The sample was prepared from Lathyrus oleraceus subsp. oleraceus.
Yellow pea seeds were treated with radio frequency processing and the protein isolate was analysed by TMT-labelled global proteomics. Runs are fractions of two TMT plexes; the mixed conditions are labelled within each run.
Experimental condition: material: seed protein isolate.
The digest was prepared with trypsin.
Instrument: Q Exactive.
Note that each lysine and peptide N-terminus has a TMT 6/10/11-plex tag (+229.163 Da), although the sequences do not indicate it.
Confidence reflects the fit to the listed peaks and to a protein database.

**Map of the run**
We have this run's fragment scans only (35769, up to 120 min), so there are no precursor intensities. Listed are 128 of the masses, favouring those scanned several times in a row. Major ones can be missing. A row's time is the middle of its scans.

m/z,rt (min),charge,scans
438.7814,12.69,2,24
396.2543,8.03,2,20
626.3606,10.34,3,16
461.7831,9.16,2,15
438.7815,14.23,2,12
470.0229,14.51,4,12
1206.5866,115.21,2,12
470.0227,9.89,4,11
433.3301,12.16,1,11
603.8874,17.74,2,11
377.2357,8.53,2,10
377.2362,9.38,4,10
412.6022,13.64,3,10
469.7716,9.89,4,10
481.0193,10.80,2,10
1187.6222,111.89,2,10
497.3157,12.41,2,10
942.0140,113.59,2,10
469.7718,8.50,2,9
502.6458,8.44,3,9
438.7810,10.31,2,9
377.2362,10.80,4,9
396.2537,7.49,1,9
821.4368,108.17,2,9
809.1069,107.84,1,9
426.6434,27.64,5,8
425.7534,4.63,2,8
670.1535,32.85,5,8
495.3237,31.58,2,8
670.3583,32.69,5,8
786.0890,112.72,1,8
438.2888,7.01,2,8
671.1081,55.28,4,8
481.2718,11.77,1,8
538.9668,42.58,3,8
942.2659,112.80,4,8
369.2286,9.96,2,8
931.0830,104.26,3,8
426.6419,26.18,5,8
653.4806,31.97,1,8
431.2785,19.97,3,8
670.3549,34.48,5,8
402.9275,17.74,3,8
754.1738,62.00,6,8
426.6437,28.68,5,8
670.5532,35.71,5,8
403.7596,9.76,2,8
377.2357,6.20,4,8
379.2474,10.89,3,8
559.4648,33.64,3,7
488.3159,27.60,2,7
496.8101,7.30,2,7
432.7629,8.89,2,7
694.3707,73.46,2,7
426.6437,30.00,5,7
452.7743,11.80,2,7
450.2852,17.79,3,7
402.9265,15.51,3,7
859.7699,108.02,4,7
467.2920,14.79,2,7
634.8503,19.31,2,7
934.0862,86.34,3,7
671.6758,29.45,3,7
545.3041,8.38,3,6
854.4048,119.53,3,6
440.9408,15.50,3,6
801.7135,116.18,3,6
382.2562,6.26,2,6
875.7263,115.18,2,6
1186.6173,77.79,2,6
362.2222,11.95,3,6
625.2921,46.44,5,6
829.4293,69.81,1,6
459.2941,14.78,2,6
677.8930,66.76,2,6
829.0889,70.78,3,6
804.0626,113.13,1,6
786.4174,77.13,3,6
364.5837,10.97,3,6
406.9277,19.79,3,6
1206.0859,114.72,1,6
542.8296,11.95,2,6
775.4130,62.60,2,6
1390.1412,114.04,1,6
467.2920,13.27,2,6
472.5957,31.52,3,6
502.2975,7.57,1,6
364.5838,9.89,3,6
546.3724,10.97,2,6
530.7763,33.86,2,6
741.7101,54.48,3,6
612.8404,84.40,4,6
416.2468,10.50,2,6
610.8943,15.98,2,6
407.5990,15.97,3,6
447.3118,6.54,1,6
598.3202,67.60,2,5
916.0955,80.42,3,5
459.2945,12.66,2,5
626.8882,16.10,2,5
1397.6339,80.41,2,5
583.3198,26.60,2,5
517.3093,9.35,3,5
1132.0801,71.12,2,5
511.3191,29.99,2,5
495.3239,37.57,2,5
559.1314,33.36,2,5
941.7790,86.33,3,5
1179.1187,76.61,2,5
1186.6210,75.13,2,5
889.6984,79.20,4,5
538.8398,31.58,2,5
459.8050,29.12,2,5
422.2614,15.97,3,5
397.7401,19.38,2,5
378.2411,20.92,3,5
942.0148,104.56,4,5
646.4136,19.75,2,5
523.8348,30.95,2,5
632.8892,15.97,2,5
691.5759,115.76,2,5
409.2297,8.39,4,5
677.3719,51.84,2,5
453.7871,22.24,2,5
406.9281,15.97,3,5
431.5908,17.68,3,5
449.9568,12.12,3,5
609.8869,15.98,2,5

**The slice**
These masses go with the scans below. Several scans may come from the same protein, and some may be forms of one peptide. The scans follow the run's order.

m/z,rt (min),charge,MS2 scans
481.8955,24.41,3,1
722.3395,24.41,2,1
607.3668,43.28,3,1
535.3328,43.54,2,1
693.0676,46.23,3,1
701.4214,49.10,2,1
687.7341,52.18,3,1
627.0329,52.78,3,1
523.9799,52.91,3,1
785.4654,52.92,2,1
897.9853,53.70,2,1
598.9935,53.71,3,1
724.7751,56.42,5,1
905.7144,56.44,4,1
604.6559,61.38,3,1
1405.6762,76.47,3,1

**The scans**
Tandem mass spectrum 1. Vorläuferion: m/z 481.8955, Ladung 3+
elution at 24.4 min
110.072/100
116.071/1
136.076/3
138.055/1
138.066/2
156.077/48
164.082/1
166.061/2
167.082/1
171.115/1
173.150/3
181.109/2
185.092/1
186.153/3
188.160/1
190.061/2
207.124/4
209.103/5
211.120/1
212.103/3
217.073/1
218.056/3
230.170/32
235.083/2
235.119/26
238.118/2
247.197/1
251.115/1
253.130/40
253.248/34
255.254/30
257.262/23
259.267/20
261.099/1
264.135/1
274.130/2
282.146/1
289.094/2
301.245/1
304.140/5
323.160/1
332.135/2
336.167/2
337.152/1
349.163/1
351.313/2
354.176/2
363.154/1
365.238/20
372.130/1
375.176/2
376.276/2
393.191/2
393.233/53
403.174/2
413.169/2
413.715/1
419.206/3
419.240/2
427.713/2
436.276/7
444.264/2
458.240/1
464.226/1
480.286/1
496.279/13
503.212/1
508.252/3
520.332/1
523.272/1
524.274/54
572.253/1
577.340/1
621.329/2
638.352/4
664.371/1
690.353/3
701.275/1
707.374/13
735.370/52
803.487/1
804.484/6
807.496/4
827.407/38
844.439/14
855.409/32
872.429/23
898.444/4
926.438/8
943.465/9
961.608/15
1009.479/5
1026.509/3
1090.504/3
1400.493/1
Labelled peaks: 156.077 -> y1 +H; 253.130 -> y2 +P; 354.176 -> y3 +T; 572.253 -> y5 +AM(+15.99); 393.233 -> b1 +Y; 524.274 -> b2 +M; 621.329 -> b3 +P; 735.370 -> b4 +N; 872.429 -> b5 +H; 943.465 -> b6 +A; 1090.504 -> b7 +M(+15.99); 138.066 -> y1-H2O; 235.119 -> y2-H2O; 336.167 -> y3-H2O; 508.252 -> y5-CH4SO; 403.174 -> y7-H2O^2+; 855.409 -> b5-NH3; 427.713 -> b5-H2O^2+; 926.438 -> b6-NH3; 1026.509 -> b7-CH4SO; 365.238 -> a1; 496.279 -> a2; 707.374 -> a4; 844.439 -> a5; 181.109 -> internal HA-CO; 209.103 -> internal HA; 212.103 -> internal PN; 349.163 -> internal PNH; 110.072 -> H immonium; 136.076 -> Y immonium; 230.170 -> tag ion
Candidate sequences:
* YMPNHAM(+15.99)TPH [near certain]

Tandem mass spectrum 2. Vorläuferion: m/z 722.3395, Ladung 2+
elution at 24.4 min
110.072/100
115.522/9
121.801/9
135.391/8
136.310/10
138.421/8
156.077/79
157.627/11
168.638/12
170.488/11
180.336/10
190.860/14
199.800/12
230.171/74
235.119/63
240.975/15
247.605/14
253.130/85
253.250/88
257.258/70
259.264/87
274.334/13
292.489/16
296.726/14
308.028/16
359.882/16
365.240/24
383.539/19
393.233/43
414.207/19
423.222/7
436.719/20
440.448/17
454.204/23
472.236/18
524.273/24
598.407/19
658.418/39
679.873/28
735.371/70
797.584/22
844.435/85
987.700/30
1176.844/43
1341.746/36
Same neutral mass as scan 1, at another charge and at about the same time. The peaks in common include that scan's b1, b2, b4, y1 and y2.
Labelled peaks: 156.077 -> y1 +H; 253.130 -> y2 +P; 393.233 -> b1 +Y; 524.273 -> b2 +M; 735.371 -> b4 +PN; 436.719 -> b5^2+ +H; 472.236 -> b6^2+ +A; 235.119 -> y2-H2O; 365.240 -> a1; 110.072 -> H immonium; 230.171 -> tag ion
Candidate sequences:
* YMPNHAM(+15.99)TPH [near certain]

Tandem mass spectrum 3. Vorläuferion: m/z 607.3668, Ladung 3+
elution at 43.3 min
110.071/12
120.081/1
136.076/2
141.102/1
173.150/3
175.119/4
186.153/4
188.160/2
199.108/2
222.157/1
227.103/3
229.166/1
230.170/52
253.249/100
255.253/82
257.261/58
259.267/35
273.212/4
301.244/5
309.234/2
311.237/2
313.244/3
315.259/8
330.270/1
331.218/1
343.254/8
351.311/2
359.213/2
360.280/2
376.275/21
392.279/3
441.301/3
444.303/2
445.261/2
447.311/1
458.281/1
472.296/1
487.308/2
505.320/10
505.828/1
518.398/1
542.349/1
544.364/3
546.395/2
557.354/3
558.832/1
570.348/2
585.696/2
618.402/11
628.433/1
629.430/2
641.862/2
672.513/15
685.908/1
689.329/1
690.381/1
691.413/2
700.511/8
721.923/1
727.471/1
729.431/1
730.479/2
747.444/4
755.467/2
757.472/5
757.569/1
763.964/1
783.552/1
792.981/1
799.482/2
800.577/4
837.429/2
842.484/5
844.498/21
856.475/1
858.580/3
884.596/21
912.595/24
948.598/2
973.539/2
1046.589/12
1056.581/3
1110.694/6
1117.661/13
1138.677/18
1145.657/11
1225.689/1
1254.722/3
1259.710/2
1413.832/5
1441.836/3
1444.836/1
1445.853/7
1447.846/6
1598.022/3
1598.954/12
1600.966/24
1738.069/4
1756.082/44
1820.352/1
Labelled peaks: 376.275 -> y1 +K; 505.320 -> y2 +E; 618.402 -> y3 +L; 747.444 -> y4 +E; 844.498 -> y5 +P; 973.539 -> y6 +E; 343.254 -> b1 +L; 700.511 -> b2 +K; 487.308 -> y2-H2O; 729.431 -> y4-H2O; 1056.581 -> y7-CH4SO; 1413.832 -> y8-CH4SO; 783.552 -> b3-CH4SO; 912.595 -> b4-CH4SO; 315.259 -> a1; 672.513 -> a2; 230.170 -> tag ion
Candidate sequences:
* LKM(+15.99)EPELEK [very likely]

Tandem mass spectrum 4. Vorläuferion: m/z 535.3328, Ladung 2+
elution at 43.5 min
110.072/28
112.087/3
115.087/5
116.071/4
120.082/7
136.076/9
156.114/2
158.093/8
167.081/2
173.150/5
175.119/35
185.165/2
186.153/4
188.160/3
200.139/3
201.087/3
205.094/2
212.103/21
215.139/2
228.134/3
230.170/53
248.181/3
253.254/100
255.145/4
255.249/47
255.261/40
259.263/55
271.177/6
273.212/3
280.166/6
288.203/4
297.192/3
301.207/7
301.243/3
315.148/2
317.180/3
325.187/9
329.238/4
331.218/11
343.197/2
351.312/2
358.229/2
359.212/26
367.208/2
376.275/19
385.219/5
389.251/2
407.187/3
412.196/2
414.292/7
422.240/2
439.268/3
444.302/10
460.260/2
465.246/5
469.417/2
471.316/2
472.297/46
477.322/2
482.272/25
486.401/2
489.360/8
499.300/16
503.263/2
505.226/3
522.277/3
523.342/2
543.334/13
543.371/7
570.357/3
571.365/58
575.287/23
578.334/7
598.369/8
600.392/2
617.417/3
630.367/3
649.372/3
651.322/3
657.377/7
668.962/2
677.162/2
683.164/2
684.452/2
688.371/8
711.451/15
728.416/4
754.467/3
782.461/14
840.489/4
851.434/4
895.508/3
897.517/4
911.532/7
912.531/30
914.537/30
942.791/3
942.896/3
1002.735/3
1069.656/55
Labelled peaks: 175.119 -> y1 +R; 288.203 -> y2 +I; 499.300 -> y4 +PN; 598.369 -> y5 +V; 711.451 -> y6 +I; 359.212 -> b1 +E; 472.297 -> b2 +I; 571.365 -> b3 +V; 782.461 -> b5 +PN; 158.093 -> y1-NH3; 271.177 -> y2-NH3; 385.219 -> y3-NH3; 482.272 -> y4-NH3; 331.218 -> a1; 444.302 -> a2; 543.371 -> a3; 754.467 -> a5; 1069.656 -> p; 325.187 -> internal PNI; 112.087 -> R-NH3 immonium; 230.170 -> tag ion
Candidate sequences:
* EIVPNIR [likely]
Looks chimeric with: TEDLYHQLK (3+), giving 376.275 -> y1; 460.260 -> b2; 489.360 -> y2; 575.287 -> b3; 617.417 -> y3; 688.371 -> b4; 851.434 -> b5

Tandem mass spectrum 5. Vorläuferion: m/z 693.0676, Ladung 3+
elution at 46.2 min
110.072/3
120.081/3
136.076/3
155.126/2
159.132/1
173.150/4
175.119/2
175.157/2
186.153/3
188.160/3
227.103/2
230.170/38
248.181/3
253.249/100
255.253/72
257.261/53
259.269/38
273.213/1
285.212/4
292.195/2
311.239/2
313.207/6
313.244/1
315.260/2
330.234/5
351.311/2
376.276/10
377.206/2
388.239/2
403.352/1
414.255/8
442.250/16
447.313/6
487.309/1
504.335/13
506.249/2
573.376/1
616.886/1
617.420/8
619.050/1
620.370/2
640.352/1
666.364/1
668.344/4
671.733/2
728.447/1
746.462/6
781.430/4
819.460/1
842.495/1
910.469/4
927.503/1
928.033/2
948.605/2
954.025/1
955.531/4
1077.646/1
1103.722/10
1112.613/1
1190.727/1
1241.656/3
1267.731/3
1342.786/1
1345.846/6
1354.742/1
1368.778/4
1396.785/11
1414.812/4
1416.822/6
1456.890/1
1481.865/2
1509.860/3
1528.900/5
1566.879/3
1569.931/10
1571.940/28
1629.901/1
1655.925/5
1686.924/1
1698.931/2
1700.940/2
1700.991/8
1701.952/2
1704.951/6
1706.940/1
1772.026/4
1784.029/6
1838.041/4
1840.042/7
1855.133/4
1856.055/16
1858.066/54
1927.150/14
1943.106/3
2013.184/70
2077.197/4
Labelled peaks: 376.276 -> y1 +K; 447.313 -> y2 +A; 504.335 -> y3 +G; 617.420 -> y4 +I; 746.462 -> y5 +E; 1103.722 -> y6 +K; 616.886 -> y7^2+ +E; 1345.846 -> y8 +L; 1571.940 -> y10 +PE; 1700.991 -> y11 +E; 377.206 -> b1 +M(+15.99); 506.249 -> b2 +E; 666.364 -> b7^2+; 487.309 -> y3-NH3; 728.447 -> y5-H2O; 1456.890 -> y9-H2O; 442.250 -> b2-CH4SO; 668.344 -> b4-CH4SO; 781.430 -> b5-CH4SO; 910.469 -> b6-CH4SO; 1267.731 -> b7-CH4SO; 1509.860 -> b9-CH4SO; 1566.879 -> b10-CH4SO; 671.733 -> p-CH4SO^3+; 2077.197 -> p; 230.170 -> tag ion
Candidate sequences:
* M(+15.99)EPELEKEIGAK [very likely]

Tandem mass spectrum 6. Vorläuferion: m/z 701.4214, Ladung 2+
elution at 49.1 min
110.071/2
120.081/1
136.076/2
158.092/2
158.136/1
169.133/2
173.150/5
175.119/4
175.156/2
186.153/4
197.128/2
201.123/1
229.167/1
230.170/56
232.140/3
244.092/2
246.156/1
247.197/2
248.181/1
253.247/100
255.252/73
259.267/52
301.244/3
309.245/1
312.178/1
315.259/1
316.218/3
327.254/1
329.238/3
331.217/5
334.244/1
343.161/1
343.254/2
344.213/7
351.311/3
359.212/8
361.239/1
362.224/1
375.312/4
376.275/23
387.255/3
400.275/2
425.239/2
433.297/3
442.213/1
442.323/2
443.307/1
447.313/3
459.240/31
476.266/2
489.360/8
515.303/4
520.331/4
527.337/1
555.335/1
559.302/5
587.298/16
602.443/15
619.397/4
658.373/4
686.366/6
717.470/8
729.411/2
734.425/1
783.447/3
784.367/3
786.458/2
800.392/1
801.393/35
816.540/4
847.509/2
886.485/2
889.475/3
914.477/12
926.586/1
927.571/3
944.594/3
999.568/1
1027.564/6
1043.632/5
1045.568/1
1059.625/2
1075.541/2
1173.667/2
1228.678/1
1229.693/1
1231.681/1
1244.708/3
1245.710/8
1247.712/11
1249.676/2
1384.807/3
Labelled peaks: 376.275 -> y1 +K; 433.297 -> y2 +G; 520.331 -> y3 +S; 619.397 -> y4 +V; 734.425 -> y5 +D; 847.509 -> y6 +L; 1043.632 -> y8 +PV; 359.212 -> b1 +E; 555.335 -> b3 +PV; 783.447 -> b5 +LD; 331.217 -> a1; 527.337 -> a3; 230.170 -> tag ion
Candidate sequences:
* EPVLDVSGK [very likely]

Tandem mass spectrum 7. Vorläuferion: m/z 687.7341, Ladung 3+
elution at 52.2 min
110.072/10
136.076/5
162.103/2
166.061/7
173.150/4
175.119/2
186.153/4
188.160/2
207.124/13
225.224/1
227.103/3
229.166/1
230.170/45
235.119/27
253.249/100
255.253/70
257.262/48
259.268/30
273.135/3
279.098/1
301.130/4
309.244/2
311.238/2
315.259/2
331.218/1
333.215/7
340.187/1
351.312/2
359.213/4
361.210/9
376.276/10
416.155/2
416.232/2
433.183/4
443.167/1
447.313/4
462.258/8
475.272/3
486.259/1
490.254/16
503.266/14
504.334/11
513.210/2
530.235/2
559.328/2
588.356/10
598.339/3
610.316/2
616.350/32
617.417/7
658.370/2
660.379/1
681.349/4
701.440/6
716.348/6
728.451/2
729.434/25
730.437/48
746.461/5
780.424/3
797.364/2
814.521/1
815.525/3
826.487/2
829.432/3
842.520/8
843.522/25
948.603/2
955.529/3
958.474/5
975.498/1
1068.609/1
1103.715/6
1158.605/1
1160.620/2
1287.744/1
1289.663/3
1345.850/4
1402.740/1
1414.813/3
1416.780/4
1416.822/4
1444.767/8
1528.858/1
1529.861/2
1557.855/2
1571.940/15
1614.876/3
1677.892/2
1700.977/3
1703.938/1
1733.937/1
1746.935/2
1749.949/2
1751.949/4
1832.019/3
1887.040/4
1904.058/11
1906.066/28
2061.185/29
Compared with scan 5, the neutral mass is about 16.00 Da lighter. Shared peaks include that scan's y2, y3, y4, y5, y6, y8, y10 and y11. Moved by the same mass, divided by the ion's charge: that scan's b1 to 361.210, b2 to 490.254, b7^2+ to 658.370.
Labelled peaks: 376.276 -> y1 +K; 447.313 -> y2 +A; 504.334 -> y3 +G; 617.417 -> y4 +I; 746.461 -> y5 +E; 1103.715 -> y6 +K; 1345.850 -> y8 +LE; 1571.940 -> y10 +PE; 1700.977 -> y11 +E; 361.210 -> b1 +M; 490.254 -> b2 +E; 716.348 -> b4 +PE; 829.432 -> b5 +L; 958.474 -> b6 +E; 658.370 -> b7^2+ +K; 1444.767 -> b8 +E; 1557.855 -> b9 +I; 1614.876 -> b10 +G; 728.451 -> y5-H2O; 729.434 -> y5-NH3; 333.215 -> a1; 462.258 -> a2; 1416.780 -> a8; 1529.861 -> a9; 2061.185 -> p; 230.170 -> tag ion
Candidate sequences:
* MEPELEKEIGAK [near certain]

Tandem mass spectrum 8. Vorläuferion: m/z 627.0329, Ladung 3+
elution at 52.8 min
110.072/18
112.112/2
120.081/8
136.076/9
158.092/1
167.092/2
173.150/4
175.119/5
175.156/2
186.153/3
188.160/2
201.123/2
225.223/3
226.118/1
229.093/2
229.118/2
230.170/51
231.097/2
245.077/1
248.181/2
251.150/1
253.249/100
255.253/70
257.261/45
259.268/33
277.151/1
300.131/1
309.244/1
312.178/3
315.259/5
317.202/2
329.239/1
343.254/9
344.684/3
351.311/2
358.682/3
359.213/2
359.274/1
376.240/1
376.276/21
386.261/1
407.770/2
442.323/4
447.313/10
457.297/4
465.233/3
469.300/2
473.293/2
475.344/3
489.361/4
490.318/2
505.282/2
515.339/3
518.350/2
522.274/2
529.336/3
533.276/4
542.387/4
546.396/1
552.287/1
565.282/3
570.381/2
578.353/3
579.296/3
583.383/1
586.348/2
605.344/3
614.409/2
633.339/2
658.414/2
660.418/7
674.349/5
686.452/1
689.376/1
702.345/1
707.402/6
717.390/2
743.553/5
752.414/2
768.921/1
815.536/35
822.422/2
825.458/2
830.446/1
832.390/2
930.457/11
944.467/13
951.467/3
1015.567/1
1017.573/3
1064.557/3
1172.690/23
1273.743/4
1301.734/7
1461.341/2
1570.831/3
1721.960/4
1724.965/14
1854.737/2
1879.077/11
Labelled peaks: 376.276 -> y1 +K; 447.313 -> y2 +A; 578.353 -> y3 +M; 707.402 -> y4 +E; 822.422 -> y5 +D; 951.467 -> y6 +E; 1064.557 -> y7 +I; 768.921 -> y9^2+ +KD; 343.254 -> b1 +I; 815.536 -> b3 +KD; 529.336 -> b5^2+ +IE; 1172.690 -> b6 +D; 1301.734 -> b7 +E; 752.414 -> b9^2+ +MA; 315.259 -> a1; 1273.743 -> a7; 1879.077 -> p; 230.170 -> tag ion
Candidate sequences:
* IKDIEDEMAK [near certain]

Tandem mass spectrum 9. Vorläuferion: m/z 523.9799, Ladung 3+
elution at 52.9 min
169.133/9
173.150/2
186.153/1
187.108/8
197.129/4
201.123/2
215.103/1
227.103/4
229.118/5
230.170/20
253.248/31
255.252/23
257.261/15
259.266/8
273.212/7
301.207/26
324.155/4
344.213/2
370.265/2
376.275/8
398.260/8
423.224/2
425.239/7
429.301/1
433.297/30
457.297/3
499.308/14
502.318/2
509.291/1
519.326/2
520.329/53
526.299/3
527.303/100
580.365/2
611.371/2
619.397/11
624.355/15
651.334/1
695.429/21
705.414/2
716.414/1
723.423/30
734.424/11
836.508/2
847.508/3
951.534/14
Against scan 6, the neutral mass is about 168.09 Da heavier. Recurring here: that scan's y1, y2, y3, y4, y5 and y6. Moved by the same mass: that scan's b1 to 527.303 (b3 here), b3 to 723.423 (b5 here), b5 to 951.534 (b7 here).
Labelled peaks: 376.275 -> y1 +K; 433.297 -> y2 +G; 520.329 -> y3 +S; 619.397 -> y4 +V; 734.424 -> y5 +D; 847.508 -> y6 +L; 301.207 -> b1 +A; 398.260 -> b2 +P; 527.303 -> b3 +E; 624.355 -> b4 +P; 723.423 -> b5 +V; 836.508 -> b6 +L; 951.534 -> b7 +D; 502.318 -> y3-H2O; 716.414 -> y5-H2O; 509.291 -> b3-H2O; 705.414 -> b5-H2O; 273.212 -> a1; 370.265 -> a2; 499.308 -> a3; 695.429 -> a5; 169.133 -> internal PV-CO; 187.108 -> internal VS; 197.129 -> internal PV; 201.123 -> internal LD-CO; 215.103 -> internal DV; 227.103 -> internal PE; 229.118 -> internal LD; 324.155 -> internal PEP; 423.224 -> internal PEPV; 425.239 -> internal PVLD; 651.334 -> internal PEPVLD; 230.170 -> tag ion
Candidate sequences:
* APEPVLDVSGK [near certain]

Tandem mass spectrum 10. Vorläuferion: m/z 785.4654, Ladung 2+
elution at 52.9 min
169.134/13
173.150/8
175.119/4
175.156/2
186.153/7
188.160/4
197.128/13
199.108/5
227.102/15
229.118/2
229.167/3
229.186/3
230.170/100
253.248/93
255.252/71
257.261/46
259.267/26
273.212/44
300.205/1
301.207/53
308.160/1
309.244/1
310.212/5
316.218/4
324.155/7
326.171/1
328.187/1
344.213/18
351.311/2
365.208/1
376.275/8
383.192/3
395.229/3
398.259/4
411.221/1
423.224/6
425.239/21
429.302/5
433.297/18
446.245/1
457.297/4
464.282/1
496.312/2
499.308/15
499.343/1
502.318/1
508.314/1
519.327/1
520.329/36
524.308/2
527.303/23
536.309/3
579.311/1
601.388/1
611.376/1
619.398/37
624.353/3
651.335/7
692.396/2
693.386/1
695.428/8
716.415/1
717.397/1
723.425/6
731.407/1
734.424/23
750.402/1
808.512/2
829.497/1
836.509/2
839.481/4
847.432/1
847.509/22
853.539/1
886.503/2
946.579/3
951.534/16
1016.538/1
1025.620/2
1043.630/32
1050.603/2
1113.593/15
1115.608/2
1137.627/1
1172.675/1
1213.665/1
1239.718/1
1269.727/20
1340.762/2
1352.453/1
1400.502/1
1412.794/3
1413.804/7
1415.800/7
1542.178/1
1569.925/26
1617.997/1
The same neutral mass as scan 9, in a different charge state and at about the same time. Recurring here: scan 9's b6, b7, y1, y2, y3, y4, y5 and y6.
Labelled peaks: 376.275 -> y1 +K; 433.297 -> y2 +G; 520.329 -> y3 +S; 619.398 -> y4 +V; 734.424 -> y5 +D; 847.509 -> y6 +L; 946.579 -> y7 +V; 1043.630 -> y8 +P; 1172.675 -> y9 +E; 1269.727 -> y10 +P; 301.207 -> b1 +A; 398.259 -> b2 +P; 527.303 -> b3 +E; 624.353 -> b4 +P; 723.425 -> b5 +V; 836.509 -> b6 +L; 951.534 -> b7 +D; 1050.603 -> b8 +V; 1137.627 -> b9 +S; 502.318 -> y3-H2O; 601.388 -> y4-H2O; 716.415 -> y5-H2O; 717.397 -> y5-NH3; 829.497 -> y6-H2O; 1025.620 -> y8-H2O; 273.212 -> a1; 499.308 -> a3; 695.428 -> a5; 808.512 -> a6; 1569.925 -> p; 308.160 -> internal EPV-H2O; 310.212 -> internal PVL; 324.155 -> internal PEP; 326.171 -> internal EPV; 328.187 -> internal VLD; 423.224 -> internal PEPV; 425.239 -> internal PVLD; 524.308 -> internal PVLDV; 536.309 -> internal PEPVL; 651.335 -> internal PEPVLD; 230.170 -> tag ion
Candidate sequences:
* APEPVLDVSGK [near certain]

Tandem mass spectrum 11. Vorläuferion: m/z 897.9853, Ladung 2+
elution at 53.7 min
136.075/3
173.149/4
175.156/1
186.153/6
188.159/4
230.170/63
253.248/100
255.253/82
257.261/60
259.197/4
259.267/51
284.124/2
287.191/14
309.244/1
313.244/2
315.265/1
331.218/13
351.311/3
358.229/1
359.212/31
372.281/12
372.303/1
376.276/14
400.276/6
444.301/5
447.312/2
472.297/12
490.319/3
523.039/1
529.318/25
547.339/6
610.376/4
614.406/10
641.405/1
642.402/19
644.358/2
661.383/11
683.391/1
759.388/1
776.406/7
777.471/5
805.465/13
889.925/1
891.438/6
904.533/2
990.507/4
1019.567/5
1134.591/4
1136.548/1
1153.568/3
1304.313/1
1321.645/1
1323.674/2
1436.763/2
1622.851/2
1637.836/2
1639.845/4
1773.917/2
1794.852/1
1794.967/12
Labelled peaks: 376.276 -> y1 +K; 490.319 -> y2 +N; 547.339 -> y3 +G; 661.383 -> y4 +N; 776.406 -> y5 +D; 891.438 -> y6 +D; 990.507 -> y7 +V; 1153.568 -> y8 +Y; 1323.674 -> y10 +GL; 1436.763 -> y11 +L; 359.212 -> b1 +E; 472.297 -> b2 +L; 529.318 -> b3 +G; 642.402 -> b4 +L; 805.465 -> b5 +Y; 904.533 -> b6 +V; 1019.567 -> b7 +D; 1134.591 -> b8 +D; 644.358 -> y4-NH3; 759.388 -> y5-NH3; 1136.548 -> y8-NH3; 331.218 -> a1; 444.301 -> a2; 614.406 -> a4; 777.471 -> a5; 1794.967 -> p; 136.075 -> Y immonium; 230.170 -> tag ion
Candidate sequences:
* ELGLYVDDNGNK [near certain]

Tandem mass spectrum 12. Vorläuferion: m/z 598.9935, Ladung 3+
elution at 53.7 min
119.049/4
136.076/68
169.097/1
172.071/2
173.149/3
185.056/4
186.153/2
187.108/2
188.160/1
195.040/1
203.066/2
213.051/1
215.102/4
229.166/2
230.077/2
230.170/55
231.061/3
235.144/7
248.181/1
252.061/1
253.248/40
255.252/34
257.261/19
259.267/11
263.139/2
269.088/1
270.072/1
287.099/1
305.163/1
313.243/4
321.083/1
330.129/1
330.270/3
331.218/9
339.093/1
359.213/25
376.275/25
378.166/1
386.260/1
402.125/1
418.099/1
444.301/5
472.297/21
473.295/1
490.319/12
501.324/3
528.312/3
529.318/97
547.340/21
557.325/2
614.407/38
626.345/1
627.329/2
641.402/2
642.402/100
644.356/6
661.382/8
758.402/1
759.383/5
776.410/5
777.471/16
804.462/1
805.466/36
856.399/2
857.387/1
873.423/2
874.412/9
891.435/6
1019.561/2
Same neutral mass as scan 11, at another charge and at about the same time. Recurring here: scan 11's b5, b7, y1, y2, y3, y4, y5 and y6.
Labelled peaks: 376.275 -> y1 +K; 490.319 -> y2 +N; 547.340 -> y3 +G; 661.382 -> y4 +N; 776.410 -> y5 +D; 891.435 -> y6 +D; 359.213 -> b1 +E; 472.297 -> b2 +L; 529.318 -> b3 +G; 642.402 -> b4 +L; 805.466 -> b5 +Y; 1019.561 -> b7 +VD; 473.295 -> y2-NH3; 644.356 -> y4-NH3; 758.402 -> y5-H2O; 759.383 -> y5-NH3; 873.423 -> y6-H2O; 874.412 -> y6-NH3; 331.218 -> a1; 444.301 -> a2; 501.324 -> a3; 614.407 -> a4; 777.471 -> a5; 172.071 -> internal NG; 187.108 -> internal VD-CO; 203.066 -> internal DD-CO; 215.102 -> internal VD; 230.077 -> internal DN; 231.061 -> internal DD; 235.144 -> internal YV-CO; 263.139 -> internal YV; 287.099 -> internal DNG; 330.129 -> internal VDD; 378.166 -> internal YVD; 402.125 -> internal DDNG; 136.076 -> Y immonium; 230.170 -> tag ion
Candidate sequences:
* ELGLYVDDNGNK [near certain]

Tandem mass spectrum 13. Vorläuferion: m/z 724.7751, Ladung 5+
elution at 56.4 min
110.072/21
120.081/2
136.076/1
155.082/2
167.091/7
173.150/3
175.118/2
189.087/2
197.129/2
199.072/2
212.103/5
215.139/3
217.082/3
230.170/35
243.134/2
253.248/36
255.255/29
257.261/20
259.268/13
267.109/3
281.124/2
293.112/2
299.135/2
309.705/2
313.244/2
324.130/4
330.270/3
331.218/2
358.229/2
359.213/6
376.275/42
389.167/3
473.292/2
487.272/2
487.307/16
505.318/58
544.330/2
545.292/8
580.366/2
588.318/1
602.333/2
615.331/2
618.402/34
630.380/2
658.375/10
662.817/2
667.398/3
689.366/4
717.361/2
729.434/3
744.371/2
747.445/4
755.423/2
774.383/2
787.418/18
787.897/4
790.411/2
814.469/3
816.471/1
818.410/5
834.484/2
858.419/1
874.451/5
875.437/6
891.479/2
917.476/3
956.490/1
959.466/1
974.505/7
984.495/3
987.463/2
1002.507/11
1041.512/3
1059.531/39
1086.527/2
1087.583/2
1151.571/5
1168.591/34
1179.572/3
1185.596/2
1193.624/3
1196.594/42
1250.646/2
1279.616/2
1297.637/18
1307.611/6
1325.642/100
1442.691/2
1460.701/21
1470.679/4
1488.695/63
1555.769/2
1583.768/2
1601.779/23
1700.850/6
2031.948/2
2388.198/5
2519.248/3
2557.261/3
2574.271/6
Labelled peaks: 376.275 -> y1 +K; 505.318 -> y2 +E; 618.402 -> y3 +L; 309.705 -> y3^2+; 747.445 -> y4 +E; 834.484 -> y5 +S; 359.213 -> b1 +E; 545.292 -> b2 +W; 658.375 -> b3 +L; 787.418 -> b4 +E; 874.451 -> b5 +S; 1002.507 -> b6 +Q; 1059.531 -> b7 +G; 1196.594 -> b8 +H; 1325.642 -> b9 +E; 1488.695 -> b10 +Y; 1601.779 -> b11 +I; 1700.850 -> b12 +V; 2031.948 -> b15 +TDD; 487.307 -> y2-H2O; 729.434 -> y4-H2O; 816.471 -> y5-H2O; 984.495 -> b6-H2O; 1041.512 -> b7-H2O; 1179.572 -> b8-NH3; 1307.611 -> b9-H2O; 1470.679 -> b10-H2O; 1583.768 -> b11-H2O; 2557.261 -> b18-H2O; 1279.616 -> b18-NH3^2+; 331.218 -> a1; 630.380 -> a3; 1168.591 -> a8; 1297.637 -> a9; 1460.701 -> a10; 155.082 -> internal GP; 189.087 -> internal ES-CO; 199.072 -> internal ES-H2O; 212.103 -> internal PN; 215.139 -> internal LE-CO; 217.082 -> internal ES; 243.134 -> internal LE; 267.109 -> internal HE; 281.124 -> internal PNS-H2O; 293.112 -> internal EY; 299.135 -> internal PNS; 324.130 -> internal GHE; 473.292 -> internal DK; 544.330 -> internal KEG; 588.318 -> internal DDK; 602.333 -> internal DKE; 689.366 -> internal TDDK; 717.361 -> internal DDKE; 110.072 -> H immonium; 136.076 -> Y immonium; 230.170 -> tag ion
Candidate sequences:
* EWLESQGHEYIVTDDKEGPNSELEK [near certain]

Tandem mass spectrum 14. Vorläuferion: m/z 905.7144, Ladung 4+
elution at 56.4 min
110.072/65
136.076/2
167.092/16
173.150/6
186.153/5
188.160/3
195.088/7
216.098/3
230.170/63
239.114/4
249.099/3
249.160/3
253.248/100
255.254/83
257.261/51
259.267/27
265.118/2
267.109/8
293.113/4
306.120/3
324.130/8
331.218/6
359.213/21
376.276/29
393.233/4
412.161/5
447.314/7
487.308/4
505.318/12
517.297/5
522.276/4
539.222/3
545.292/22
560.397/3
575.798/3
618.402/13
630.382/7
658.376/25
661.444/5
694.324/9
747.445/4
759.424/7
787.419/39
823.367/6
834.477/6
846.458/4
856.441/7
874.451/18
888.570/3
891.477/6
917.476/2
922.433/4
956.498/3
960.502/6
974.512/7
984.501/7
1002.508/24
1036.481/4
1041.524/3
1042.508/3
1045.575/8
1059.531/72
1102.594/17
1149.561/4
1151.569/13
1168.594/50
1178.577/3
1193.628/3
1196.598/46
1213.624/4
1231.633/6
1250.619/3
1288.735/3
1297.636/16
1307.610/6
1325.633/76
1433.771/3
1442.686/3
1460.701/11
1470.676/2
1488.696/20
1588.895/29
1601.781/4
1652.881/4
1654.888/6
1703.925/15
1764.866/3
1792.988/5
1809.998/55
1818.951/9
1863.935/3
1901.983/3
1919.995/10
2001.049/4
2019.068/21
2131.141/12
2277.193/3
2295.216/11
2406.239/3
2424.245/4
The same neutral mass as scan 13, at another charge and at about the same time. Shared peaks include scan 13's b9, b10, b11, y1, y2, y3, y4 and y5.
Labelled peaks: 376.276 -> y1 +K; 505.318 -> y2 +E; 618.402 -> y3 +L; 747.445 -> y4 +E; 834.477 -> y5 +S; 1045.575 -> y7 +PN; 1102.594 -> y8 +G; 1231.633 -> y9 +E; 1588.895 -> y10 +K; 1703.925 -> y11 +D; 1818.951 -> y12 +D; 1919.995 -> y13 +T; 960.502 -> y13^2+; 2019.068 -> y14 +V; 2295.216 -> y16 +YI; 2424.245 -> y17 +E; 359.213 -> b1 +E; 545.292 -> b2 +W; 658.376 -> b3 +L; 787.419 -> b4 +E; 874.451 -> b5 +S; 1002.508 -> b6 +Q; 1059.531 -> b7 +G; 1196.598 -> b8 +H; 1325.633 -> b9 +E; 1488.696 -> b10 +Y; 1601.781 -> b11 +I; 487.308 -> y2-H2O; 1213.624 -> y9-H2O; 1901.983 -> y13-H2O; 2001.049 -> y14-H2O; 2277.193 -> y16-H2O; 2406.239 -> y17-H2O; 856.441 -> b5-H2O; 984.501 -> b6-H2O; 1041.524 -> b7-H2O; 1042.508 -> b7-NH3; 1178.577 -> b8-H2O; 1470.676 -> b10-H2O; 1250.619 -> b17-H2O^2+; 331.218 -> a1; 517.297 -> a2; 630.382 -> a3; 759.424 -> a4; 846.458 -> a5; 974.512 -> a6; 1168.594 -> a8; 1297.636 -> a9; 1460.701 -> a10; 167.092 -> internal GH-CO; 195.088 -> internal GH; 216.098 -> internal SQ; 239.114 -> internal HE-CO; 249.099 -> internal HE-H2O; 265.118 -> internal EY-CO; 267.109 -> internal HE; 293.113 -> internal EY; 306.120 -> internal GHE-H2O; 324.130 -> internal GHE; 110.072 -> H immonium; 136.076 -> Y immonium; 230.170 -> tag ion
Candidate sequences:
* EWLESQGHEYIVTDDKEGPNSELEK [near certain]

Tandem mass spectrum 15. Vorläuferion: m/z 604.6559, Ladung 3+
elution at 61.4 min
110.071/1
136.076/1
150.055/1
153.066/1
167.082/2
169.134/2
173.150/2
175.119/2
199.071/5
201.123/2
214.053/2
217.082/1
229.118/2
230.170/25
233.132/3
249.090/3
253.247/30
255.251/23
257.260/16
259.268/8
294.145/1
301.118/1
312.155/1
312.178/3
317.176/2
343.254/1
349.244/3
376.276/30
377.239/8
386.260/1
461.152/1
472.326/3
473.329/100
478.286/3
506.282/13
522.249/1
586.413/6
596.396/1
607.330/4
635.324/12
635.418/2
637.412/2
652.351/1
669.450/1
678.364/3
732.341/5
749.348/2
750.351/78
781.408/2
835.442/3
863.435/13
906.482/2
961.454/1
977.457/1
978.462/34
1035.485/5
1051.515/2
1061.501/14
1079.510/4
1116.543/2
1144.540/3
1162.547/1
Labelled peaks: 376.276 -> y1 +K; 473.329 -> y2 +P; 586.413 -> y3 +L; 377.239 -> b1 +F; 506.282 -> b2 +E; 635.324 -> b3 +E; 750.351 -> b4 +D; 863.435 -> b5 +L; 978.462 -> b6 +D; 1079.510 -> b7 +T; 669.450 -> y4-CH4SO; 732.341 -> b4-H2O; 1061.501 -> b7-H2O; 1162.547 -> b8-CH4SO; 349.244 -> a1; 478.286 -> a2; 607.330 -> a3; 835.442 -> a5; 1051.515 -> a7; 906.482 -> p^2+; 199.071 -> internal DT-H2O; 201.123 -> internal DL-CO; 217.082 -> internal DT; 229.118 -> internal DL; 249.090 -> internal TM(+15.99); 230.170 -> tag ion
Candidate sequences:
* FEEDLDTM(+15.99)LPK [near certain]

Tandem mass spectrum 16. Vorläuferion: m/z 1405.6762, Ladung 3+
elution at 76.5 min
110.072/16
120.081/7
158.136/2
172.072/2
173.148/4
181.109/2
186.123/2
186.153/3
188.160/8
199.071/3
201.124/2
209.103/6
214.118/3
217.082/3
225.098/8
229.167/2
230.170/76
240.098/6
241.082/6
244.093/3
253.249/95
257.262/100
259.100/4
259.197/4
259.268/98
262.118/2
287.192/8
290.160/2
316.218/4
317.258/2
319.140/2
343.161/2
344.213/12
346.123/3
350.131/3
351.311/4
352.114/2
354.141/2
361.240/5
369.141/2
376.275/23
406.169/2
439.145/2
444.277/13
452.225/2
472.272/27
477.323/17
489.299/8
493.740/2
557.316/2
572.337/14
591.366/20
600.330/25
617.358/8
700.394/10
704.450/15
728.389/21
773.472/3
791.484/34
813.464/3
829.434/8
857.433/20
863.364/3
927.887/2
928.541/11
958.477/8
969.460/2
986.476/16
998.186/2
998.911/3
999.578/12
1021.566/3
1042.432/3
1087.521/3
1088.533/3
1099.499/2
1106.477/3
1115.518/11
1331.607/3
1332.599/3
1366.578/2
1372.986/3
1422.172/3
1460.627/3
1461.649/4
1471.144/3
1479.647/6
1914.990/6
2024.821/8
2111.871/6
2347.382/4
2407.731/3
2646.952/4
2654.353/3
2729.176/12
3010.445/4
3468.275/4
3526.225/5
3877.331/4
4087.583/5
Labelled peaks: no assignments
Candidate sequences: no reliable match

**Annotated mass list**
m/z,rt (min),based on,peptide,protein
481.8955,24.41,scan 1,YMPNHAM(+15.99)TPH,"Formate dehydrogenase, mitochondrial (A0A9D5BF11)"
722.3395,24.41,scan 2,YMPNHAM(+15.99)TPH,"Formate dehydrogenase, mitochondrial (A0A9D5BF11)"
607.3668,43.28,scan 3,LKM(+15.99)EPELEK,"Formate dehydrogenase, mitochondrial (A0A9D5BF11)"
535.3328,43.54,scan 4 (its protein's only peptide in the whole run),EIVPNIR (uncertain),"E3 ubiquitin-protein ligase rglg2 (A0A9D5GW78), if the peptide is right (rests on one peptide)"
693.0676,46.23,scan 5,M(+15.99)EPELEKEIGAK,"Formate dehydrogenase, mitochondrial (A0A9D5BF11)"
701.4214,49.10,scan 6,EPVLDVSGK,Uncharacterized protein (A0A9D5BK51)
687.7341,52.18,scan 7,MEPELEKEIGAK,"Formate dehydrogenase, mitochondrial (A0A9D5BF11)"
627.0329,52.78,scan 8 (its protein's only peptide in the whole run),IKDIEDEMAK,DRG1 (rests on one peptide)
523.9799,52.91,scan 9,APEPVLDVSGK,Uncharacterized protein (A0A9D5BK51)
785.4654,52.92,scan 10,APEPVLDVSGK,Uncharacterized protein (A0A9D5BK51)
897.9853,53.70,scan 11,ELGLYVDDNGNK,Uncharacterized protein (A0A9D5BK51)
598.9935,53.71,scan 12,ELGLYVDDNGNK,Uncharacterized protein (A0A9D5BK51)
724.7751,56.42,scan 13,EWLESQGHEYIVTDDKEGPNSELEK,"Formate dehydrogenase, mitochondrial (A0A9D5BF11)"
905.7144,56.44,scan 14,EWLESQGHEYIVTDDKEGPNSELEK,"Formate dehydrogenase, mitochondrial (A0A9D5BF11)"
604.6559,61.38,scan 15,FEEDLDTM(+15.99)LPK,"Formate dehydrogenase, mitochondrial (A0A9D5BF11)"
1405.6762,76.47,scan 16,unassigned,-

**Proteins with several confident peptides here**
- Scans 1, 2, 3, 5, 7, 13, 14 and 15: 5 peptides of Formate dehydrogenase, mitochondrial (KIW84_011478, A0A9D5BF11). These scans cover residues 59-83, 221-245 and 321-330 of its 376 residues.
- Scans 6, 9, 10, 11 and 12: 3 peptides of Uncharacterized protein (KIW84_013360, A0A9D5BK51). These scans cover residues 22-32 and 176-187 of its 205 residues.